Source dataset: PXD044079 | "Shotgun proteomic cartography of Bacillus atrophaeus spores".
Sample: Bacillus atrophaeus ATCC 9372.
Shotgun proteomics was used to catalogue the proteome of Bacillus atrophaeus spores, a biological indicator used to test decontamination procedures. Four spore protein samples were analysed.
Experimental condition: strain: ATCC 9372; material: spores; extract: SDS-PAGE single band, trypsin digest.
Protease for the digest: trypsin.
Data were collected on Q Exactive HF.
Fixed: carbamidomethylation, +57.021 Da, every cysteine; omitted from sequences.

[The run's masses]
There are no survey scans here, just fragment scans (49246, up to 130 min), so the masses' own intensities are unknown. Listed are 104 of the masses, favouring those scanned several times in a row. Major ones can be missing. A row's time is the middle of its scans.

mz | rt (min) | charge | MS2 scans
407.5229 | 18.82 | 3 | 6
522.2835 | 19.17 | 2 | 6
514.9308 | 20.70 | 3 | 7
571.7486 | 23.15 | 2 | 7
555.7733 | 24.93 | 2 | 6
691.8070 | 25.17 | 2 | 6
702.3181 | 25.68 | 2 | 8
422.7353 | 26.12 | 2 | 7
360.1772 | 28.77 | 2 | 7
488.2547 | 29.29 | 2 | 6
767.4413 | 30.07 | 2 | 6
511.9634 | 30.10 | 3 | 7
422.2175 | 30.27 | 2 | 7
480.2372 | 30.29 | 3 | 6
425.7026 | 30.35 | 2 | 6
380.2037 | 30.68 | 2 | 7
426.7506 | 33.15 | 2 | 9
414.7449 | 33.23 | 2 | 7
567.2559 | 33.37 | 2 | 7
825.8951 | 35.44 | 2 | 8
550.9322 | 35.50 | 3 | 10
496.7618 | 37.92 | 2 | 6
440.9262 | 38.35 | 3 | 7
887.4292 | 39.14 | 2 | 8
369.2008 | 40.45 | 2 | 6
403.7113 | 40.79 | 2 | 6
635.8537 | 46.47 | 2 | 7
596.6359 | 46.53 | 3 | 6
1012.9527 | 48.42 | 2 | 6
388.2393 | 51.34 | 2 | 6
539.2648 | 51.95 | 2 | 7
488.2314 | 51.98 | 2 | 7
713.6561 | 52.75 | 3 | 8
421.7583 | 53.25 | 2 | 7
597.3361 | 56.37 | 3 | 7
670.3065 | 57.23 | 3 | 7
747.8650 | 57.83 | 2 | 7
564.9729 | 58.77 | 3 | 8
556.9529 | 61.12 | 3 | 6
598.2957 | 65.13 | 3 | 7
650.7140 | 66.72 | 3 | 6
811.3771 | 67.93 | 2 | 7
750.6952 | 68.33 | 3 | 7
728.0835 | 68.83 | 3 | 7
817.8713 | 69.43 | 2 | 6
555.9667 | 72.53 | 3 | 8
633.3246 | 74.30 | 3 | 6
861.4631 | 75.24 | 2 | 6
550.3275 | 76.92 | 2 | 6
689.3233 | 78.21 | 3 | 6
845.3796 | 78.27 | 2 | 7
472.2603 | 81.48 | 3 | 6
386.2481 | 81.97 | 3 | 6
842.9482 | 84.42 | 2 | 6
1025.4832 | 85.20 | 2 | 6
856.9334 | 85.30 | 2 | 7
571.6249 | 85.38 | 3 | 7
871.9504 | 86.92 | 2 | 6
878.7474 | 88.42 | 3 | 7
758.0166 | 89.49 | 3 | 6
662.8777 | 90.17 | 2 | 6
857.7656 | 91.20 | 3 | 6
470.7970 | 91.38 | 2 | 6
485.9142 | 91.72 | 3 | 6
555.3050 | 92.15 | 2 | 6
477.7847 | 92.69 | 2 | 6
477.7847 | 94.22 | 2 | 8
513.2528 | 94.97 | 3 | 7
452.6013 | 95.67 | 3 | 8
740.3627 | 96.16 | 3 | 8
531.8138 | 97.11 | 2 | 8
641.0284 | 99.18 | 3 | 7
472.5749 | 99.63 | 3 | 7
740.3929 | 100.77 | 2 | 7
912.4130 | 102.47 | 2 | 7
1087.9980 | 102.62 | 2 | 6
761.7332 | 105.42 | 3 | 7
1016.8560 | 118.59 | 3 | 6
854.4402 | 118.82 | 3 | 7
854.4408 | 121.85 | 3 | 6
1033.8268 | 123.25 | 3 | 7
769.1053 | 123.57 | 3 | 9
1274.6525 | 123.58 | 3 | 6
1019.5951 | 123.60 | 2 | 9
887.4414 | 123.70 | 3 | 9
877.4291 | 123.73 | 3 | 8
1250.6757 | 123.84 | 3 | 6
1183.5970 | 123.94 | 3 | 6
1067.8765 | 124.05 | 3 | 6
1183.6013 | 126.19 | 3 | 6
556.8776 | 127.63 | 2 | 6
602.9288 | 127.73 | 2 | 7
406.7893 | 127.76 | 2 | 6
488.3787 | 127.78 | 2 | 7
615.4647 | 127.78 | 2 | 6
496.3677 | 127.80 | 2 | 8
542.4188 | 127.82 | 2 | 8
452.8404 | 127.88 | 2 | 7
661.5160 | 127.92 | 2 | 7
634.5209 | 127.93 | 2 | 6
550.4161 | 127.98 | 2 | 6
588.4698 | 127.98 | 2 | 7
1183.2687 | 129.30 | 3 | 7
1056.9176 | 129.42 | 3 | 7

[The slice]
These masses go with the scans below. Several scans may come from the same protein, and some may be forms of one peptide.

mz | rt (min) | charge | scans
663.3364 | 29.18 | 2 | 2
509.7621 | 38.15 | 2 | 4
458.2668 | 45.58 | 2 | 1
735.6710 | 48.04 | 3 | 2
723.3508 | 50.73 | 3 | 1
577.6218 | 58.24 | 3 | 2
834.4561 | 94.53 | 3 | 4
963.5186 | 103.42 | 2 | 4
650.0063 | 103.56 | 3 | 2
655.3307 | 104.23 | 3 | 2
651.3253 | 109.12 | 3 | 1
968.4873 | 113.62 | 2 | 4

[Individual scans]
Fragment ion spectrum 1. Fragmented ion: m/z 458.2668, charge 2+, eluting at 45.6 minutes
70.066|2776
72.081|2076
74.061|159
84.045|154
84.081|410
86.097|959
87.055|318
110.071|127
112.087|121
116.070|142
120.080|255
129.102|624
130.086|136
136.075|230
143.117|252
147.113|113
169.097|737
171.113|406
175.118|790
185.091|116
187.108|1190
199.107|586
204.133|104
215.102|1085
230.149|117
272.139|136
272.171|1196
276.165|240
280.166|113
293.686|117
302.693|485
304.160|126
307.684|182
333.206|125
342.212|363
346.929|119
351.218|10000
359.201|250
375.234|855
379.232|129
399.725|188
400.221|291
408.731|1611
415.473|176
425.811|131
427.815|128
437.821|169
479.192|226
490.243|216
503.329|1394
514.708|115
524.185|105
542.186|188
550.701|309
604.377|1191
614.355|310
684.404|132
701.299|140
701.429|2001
Best match: VDPTKVTR - 99%
From: Chaperonin GroEL (groEL, A0ABM5LTA9)
Annotated peaks:
70.066	immonium P
72.081	immonium V
74.061	immonium T
84.081	immonium K-NH3
112.087	immonium R-NH3
171.113	int PT-CO
175.118	y1
187.108	a2
199.107	int PT
215.102	b2
230.149	int TK
276.165	y2
293.686	y5-H2O++
302.693	y5++
342.212	y6-H2O++
351.218	y6++
375.234	y3
399.725	y7-H2O++
400.221	y7-NH3++
408.731	y7++
503.329	y4
604.377	y5
684.404	y6-NH3
701.429	y6

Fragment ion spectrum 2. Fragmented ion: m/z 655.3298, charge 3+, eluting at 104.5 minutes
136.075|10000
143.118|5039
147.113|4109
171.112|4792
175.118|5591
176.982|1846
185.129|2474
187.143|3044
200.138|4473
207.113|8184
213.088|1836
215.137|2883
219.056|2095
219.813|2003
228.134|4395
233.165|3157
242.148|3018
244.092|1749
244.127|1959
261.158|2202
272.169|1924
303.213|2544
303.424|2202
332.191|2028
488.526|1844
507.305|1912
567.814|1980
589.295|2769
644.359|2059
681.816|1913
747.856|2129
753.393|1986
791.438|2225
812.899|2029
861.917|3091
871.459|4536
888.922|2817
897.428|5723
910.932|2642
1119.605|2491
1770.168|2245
Best match: VAAVEAEGDAQTGINIVLR and a calcium ion in place of two protons (+37.947 Da), position not fixed by the fragments - 25%
From: Chaperonin GroEL (groEL, A0ABM5LTA9), if the peptide is right
Annotated peaks:
143.118	a2
171.112	b2
175.118	y1
242.148	b3
244.092	int GDA
507.305	y9++
747.856	y14++
861.917	y16++
888.922	y17-NH3++
897.428	y17++

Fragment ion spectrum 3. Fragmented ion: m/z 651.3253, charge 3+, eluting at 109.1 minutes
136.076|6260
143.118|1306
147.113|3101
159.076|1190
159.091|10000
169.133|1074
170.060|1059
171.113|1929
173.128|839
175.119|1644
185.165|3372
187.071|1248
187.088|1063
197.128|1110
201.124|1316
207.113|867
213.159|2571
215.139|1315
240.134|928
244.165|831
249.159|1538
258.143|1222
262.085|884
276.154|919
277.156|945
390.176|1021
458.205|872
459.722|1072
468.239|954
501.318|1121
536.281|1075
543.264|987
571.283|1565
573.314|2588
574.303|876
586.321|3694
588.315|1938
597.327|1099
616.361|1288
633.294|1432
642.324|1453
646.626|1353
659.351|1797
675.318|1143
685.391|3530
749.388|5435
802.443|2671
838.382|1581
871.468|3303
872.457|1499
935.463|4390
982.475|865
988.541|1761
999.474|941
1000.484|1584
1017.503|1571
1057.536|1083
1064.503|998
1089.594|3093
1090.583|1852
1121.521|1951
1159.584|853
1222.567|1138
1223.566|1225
Best match: IGVGFNAATGEWVNM(ox)IEK - 99%
From: Chaperonin GroEL (groEL, A0ABM5LTA9)
Annotated peaks:
143.118	a2
147.113	y1
159.076	int TG
159.091	immonium W
171.113	b2
187.071	int GE
258.143	y2-H2O
262.085	int NM(ox)
276.154	y2
390.176	int GFNA
459.722	y7-NH3++
468.239	y7++
536.281	y4
571.283	b6-NH3
586.321	y5-CH4SO
588.315	b6
633.294	y5-NH3
642.324	b7-NH3
659.351	b7
685.391	y6-CH4SO
749.388	y6
871.468	y7-CH4SO
935.463	y7
999.474	b11-H2O
1000.484	b11-NH3
1017.503	b11
1057.536	y9-CH4SO
1064.503	y8
1121.521	y9
1222.567	y10
1223.566	y10 iso1

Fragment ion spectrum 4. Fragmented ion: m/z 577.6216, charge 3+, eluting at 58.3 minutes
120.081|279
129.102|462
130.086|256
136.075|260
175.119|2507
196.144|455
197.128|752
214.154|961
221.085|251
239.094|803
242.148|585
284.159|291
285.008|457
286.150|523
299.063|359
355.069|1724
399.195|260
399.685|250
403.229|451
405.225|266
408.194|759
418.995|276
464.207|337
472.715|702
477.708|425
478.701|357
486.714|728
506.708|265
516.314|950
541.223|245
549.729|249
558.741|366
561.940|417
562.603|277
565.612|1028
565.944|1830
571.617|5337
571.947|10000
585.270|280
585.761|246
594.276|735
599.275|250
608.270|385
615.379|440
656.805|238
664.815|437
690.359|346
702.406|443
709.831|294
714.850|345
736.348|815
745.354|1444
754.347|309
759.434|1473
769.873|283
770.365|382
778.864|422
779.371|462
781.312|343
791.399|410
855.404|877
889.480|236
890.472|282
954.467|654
Best match: QIAHNAGLEGSVIVER and a calcium ion in place of two protons (+37.947 Da), position not fixed by the fragments - 90%
From: Chaperonin GroEL (groEL, A0ABM5LTA9)
Annotated peaks:
175.119	y1
214.154	a2
242.148	b2
286.150	y2-H2O
403.229	y3
477.708	b9-H2O++
486.714	b9++
506.708	b10-NH3++
516.314	y4
549.729	b11-H2O++
558.741	b11++
571.617	prec-H2O+++
571.947	prec-NH3+++
599.275	b12-H2O++
608.270	b12++
615.379	y5
664.815	b13++
702.406	y6
709.831	y13++
736.348	y14-H2O++
745.354	y14++
759.434	y7
769.873	b15-H2O++
770.365	b15-NH3++
778.864	b15++
779.371	b15++ iso1

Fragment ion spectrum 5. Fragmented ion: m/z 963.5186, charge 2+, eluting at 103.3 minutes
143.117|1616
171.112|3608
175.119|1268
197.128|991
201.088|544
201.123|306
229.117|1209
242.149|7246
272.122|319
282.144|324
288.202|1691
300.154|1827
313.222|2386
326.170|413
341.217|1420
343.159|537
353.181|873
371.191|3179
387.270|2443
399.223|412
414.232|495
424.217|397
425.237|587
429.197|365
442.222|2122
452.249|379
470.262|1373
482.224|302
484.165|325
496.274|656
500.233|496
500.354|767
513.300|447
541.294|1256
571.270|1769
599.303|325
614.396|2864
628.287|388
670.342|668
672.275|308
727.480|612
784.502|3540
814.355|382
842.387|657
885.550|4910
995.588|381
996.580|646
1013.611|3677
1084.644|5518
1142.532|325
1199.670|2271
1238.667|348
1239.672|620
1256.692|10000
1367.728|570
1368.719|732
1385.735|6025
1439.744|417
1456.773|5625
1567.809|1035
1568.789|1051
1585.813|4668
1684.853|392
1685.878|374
Best match: VAAVEAEGDAQTGINIVLR - 99%
From: Chaperonin GroEL (groEL, A0ABM5LTA9)
Annotated peaks:
143.117	a2
171.112	b2
175.119	y1
201.088	int EA
201.123	int VE-CO
229.117	int VE
242.149	b3
282.144	int AVE-H2O
288.202	y2
300.154	int AVE
313.222	a4
341.217	b4
371.191	int AAVE
387.270	y3
429.197	int VEAE
452.249	b5-H2O
470.262	b5
500.354	y4
513.300	a6
541.294	b6
614.396	y5
670.342	b7
727.480	y6
784.502	y7
842.387	b9
885.550	y8
995.588	y9-H2O
996.580	y9-NH3
1013.611	y9
1084.644	y10
1142.532	b12
1199.670	y11
1239.672	y12-NH3
1256.692	y12
1367.728	y13-H2O
1368.719	y13-NH3
1385.735	y13
1439.744	y14-NH3
1456.773	y14
1567.809	y15-H2O
1568.789	y15-NH3
1585.813	y15

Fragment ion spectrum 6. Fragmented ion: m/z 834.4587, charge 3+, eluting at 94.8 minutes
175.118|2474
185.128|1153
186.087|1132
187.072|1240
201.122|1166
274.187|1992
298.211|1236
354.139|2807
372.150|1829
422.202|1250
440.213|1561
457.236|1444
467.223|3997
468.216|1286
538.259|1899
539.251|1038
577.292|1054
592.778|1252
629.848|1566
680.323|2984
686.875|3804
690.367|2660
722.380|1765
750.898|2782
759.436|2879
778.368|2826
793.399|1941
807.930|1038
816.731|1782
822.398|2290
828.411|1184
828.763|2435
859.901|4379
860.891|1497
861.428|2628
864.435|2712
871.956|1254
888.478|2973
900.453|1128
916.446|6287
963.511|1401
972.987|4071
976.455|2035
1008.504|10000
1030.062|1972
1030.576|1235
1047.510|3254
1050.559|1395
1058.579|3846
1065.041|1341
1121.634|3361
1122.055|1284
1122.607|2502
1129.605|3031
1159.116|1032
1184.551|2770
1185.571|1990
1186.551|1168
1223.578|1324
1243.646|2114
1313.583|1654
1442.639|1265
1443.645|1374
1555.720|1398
Against scan 4, the neutral mass is about 770.51 Da heavier. The peaks in common include that scan's y1 and y7. Moved by the same mass, divided by the ion's charge: that scan's b9++ to 871.956 (b16++ here).
Best match: ALEEPIRQIAHNAGLEGSVIVER - 90%
From: Chaperonin GroEL (groEL, A0ABM5LTA9)
Annotated peaks:
175.118	y1
185.128	b2
629.848	b11++
686.875	b12++
722.380	b13++
750.898	b14++
759.436	y7
828.763	prec-NH3+++
871.956	b16++
888.478	y8
1030.062	y19++
1058.579	y10
1121.634	b10
1129.605	y11
1159.116	y21++
1243.646	y12

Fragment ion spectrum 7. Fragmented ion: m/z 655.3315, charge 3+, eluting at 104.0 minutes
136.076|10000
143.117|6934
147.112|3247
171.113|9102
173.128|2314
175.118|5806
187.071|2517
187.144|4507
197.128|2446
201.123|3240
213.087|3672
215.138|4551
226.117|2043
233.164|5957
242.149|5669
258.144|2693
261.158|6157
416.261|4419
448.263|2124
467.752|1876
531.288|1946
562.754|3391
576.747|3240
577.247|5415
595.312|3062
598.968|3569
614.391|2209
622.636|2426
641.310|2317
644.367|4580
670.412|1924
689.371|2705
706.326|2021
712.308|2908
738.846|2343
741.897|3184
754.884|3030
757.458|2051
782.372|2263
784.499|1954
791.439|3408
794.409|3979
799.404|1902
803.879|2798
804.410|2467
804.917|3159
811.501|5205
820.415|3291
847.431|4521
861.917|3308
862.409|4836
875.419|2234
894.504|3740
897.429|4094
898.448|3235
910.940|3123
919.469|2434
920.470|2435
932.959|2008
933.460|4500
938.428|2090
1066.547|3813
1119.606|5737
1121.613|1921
Best match: VAAVEAEGDAQTGINIVLR plus a calcium ion in place of two protons (+37.947 Da), site not determined - 40%
From: Chaperonin GroEL (groEL, A0ABM5LTA9), if the peptide is right
Annotated peaks:
143.117	a2
171.113	b2
175.118	y1
242.149	b3
614.391	y5
784.499	y7
803.879	y15-NH3++
861.917	y16++
897.429	y17++
932.959	y18++

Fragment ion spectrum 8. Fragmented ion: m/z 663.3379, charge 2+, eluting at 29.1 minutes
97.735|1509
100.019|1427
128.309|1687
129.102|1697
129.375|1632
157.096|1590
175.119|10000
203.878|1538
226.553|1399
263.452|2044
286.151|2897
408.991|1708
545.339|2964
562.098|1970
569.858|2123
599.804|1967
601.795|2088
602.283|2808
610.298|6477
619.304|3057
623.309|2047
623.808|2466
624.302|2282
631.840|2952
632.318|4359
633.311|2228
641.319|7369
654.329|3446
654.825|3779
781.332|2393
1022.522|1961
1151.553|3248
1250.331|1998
Best match: unassigned

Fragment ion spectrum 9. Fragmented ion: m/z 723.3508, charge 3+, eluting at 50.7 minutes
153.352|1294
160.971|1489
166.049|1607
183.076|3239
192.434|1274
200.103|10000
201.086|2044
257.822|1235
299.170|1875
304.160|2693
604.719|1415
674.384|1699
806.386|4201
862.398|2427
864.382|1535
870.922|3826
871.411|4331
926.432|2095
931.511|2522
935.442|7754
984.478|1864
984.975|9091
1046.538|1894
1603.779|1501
Best match: AQVEETTSEFDKEKLQ(deam)ER - 85%
From: Chaperonin GroEL (groEL, A0ABM5LTA9)
Annotated peaks:
183.076	b2-NH3
200.103	b2
299.170	b3
304.160	y2
674.384	y5
806.386	y13++
862.398	y14-NH3++
870.922	y14++
926.432	y15-H2O++
931.511	y7
935.442	y15++
984.975	y16++
1046.538	y8

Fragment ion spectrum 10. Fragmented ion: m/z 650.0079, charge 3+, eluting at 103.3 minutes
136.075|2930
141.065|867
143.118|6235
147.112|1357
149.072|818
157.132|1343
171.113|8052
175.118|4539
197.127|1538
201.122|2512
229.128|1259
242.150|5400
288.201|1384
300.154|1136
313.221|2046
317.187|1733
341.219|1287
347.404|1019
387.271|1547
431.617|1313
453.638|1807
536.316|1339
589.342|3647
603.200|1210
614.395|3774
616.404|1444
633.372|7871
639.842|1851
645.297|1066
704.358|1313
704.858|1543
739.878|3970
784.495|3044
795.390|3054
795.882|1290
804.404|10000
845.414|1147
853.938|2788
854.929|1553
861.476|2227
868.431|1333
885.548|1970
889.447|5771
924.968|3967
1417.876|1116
Against scan 5, the neutral mass is about 21.98 Da heavier. The peaks in common include that scan's b3, b4, y1, y2, y3, y5, y7 and y8.
Best match: VAAVEAEGDAQTGINIVLR, carrying a sodium ion in place of a proton (+21.982 Da) at an undetermined site - 90%
From: Chaperonin GroEL (groEL, A0ABM5LTA9)
Annotated peaks:
143.118	a2
171.113	b2
175.118	y1
242.150	b3
288.201	y2
300.154	int AVE
313.221	a4
341.219	b4
387.271	y3
614.395	y5
639.842	y12++
704.358	y13++
704.858	y13++ iso1
739.878	y14++
784.495	y7
795.390	y15-H2O++
795.882	y15-NH3++
804.404	y15++
845.414	y16-NH3++
853.938	y16++
885.548	y8
889.447	y17++
924.968	y18++

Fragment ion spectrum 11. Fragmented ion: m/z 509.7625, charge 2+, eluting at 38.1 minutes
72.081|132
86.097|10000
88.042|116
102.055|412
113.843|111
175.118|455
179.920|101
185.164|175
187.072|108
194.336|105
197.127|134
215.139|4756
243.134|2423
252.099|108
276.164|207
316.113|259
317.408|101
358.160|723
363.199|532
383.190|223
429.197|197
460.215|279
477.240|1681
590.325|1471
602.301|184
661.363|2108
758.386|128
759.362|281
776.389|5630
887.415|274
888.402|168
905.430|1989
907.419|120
Best match: IEDALNSTR - 99%
From: Chaperonin GroEL (groEL, A0ABM5LTA9)
Annotated peaks:
86.097	immonium L/I
102.055	immonium E
175.118	y1
187.072	int DA
215.139	a2
243.134	b2
276.164	y2
316.113	int EDA
358.160	b3
363.199	y3
429.197	b4
460.215	y4-NH3
477.240	y4
590.325	y5
661.363	y6
759.362	y7-NH3
776.389	y7
887.415	y8-H2O
888.402	y8-NH3
905.430	y8

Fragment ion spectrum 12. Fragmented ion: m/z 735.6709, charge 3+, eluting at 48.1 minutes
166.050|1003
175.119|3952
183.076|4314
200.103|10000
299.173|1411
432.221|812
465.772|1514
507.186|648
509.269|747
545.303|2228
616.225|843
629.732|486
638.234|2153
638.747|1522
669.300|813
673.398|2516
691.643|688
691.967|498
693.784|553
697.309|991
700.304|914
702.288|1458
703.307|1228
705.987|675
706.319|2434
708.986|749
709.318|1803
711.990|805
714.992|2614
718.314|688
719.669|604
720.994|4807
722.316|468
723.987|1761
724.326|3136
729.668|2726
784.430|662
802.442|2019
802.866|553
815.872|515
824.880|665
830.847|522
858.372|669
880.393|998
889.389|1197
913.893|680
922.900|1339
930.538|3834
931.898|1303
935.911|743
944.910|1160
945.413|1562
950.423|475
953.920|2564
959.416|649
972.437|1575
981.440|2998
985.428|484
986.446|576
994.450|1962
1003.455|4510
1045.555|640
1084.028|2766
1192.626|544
Relative to scan 9, this peptide measures about 36.96 Da heavier. The peaks in common include that scan's b2 and b3. Shifted by that mass, divided by the ion's charge: that scan's y13++ to 824.880, y14++ to 889.389, y15++ to 953.920, y16++ to 1003.455.
Best match: AQVEETTSEFDKEKLQER and a calcium ion in place of two protons (+37.947 Da), position not fixed by the fragments - 90%
From: Chaperonin GroEL (groEL, A0ABM5LTA9)
Annotated peaks:
175.119	y1
183.076	b2-NH3
200.103	b2
299.173	b3
432.221	y3
465.772	y7++
545.303	y4
673.398	y5
702.288	b12++
711.990	y17+++
729.668	prec-H2O+++
784.430	y6-H2O
802.442	y6
815.872	y13-H2O++
824.880	y13++
830.847	b14++
880.393	y14-H2O++
889.389	y14++
930.538	y7
944.910	y15-H2O++
945.413	y15-NH3++
953.920	y15++
994.450	y16-H2O++
1003.455	y16++
1045.555	y8
1192.626	y9

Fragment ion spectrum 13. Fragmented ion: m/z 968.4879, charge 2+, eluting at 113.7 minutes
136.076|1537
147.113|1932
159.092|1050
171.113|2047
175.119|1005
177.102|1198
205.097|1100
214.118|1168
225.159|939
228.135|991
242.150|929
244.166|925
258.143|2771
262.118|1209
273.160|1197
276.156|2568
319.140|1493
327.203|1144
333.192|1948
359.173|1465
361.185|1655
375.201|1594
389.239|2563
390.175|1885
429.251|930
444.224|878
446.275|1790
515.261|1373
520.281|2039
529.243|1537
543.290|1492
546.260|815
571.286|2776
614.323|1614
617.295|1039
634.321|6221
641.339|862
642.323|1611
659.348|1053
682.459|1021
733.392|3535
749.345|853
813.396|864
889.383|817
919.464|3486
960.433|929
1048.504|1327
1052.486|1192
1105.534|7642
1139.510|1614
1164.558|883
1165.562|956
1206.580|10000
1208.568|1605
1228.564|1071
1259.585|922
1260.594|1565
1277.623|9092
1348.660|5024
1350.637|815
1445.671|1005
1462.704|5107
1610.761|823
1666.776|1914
Against scan 3, the neutral mass is about 15.99 Da lighter. Recurring here: scan 3's b2, b7, y1 and y2. Shifted by that mass: that scan's y4 to 520.281, y6 to 733.392, y7 to 919.464, y8 to 1048.504, y9 to 1105.534.
Best match: IGVGFNAATGEWVNMIEK - 99%
From: Chaperonin GroEL (groEL, A0ABM5LTA9)
Annotated peaks:
147.113	y1
159.092	immonium W
171.113	b2
177.102	int GF-CO
205.097	int GF
214.118	int VN
258.143	y2-H2O
262.118	int FN
276.156	y2
319.140	int GFN
327.203	b4
359.173	int NMI
361.185	int GVGF
389.239	y3
390.175	int GFNA
520.281	y4
529.243	int EWVN
571.286	b6-NH3
617.295	y5-NH3
634.321	y5
641.339	b7-H2O
642.323	b7-NH3
659.348	b7
733.392	y6
919.464	y7
1048.504	y8
1105.534	y9
1206.580	y10
1260.594	y11-NH3
1277.623	y11
1348.660	y12
1445.671	y13-NH3
1462.704	y13
1666.776	y15

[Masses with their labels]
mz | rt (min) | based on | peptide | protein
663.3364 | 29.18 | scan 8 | unlabelled | -
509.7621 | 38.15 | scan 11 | IEDALNSTR | groEL
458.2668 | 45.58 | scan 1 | VDPTKVTR | groEL
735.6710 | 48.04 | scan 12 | AQVEETTSEFDKEKLQER, carrying a calcium ion in place of two protons (+37.947 Da) at an undetermined site | groEL
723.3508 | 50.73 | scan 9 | AQVEETTSEFDKEKLQ(deam)ER | groEL
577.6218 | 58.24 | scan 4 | QIAHNAGLEGSVIVER plus a calcium ion in place of two protons (+37.947 Da), site not determined | groEL
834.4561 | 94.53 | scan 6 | ALEEPIRQIAHNAGLEGSVIVER | groEL
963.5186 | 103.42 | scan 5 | VAAVEAEGDAQTGINIVLR | groEL
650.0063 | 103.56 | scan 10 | VAAVEAEGDAQTGINIVLR with a sodium ion in place of a proton (+21.982 Da); the site is not settled | groEL
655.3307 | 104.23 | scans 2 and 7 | VAAVEAEGDAQTGINIVLR with a calcium ion in place of two protons (+37.947 Da); the site is not settled (only a guess) | groEL, if the peptide is right
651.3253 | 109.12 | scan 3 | IGVGFNAATGEWVNM(ox)IEK | groEL
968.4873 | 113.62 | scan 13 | IGVGFNAATGEWVNMIEK | groEL

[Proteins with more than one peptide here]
- Scans 1, 3, 4, 5, 6, 9, 10, 11, 12 and 13: 7 peptides of Chaperonin GroEL (groEL, A0ABM5LTA9). These scans cover residues 349-366, 394-402, 424-465, 471-488 and 491-498 of its 544 residues. Scans 2 and 7 may belong here too.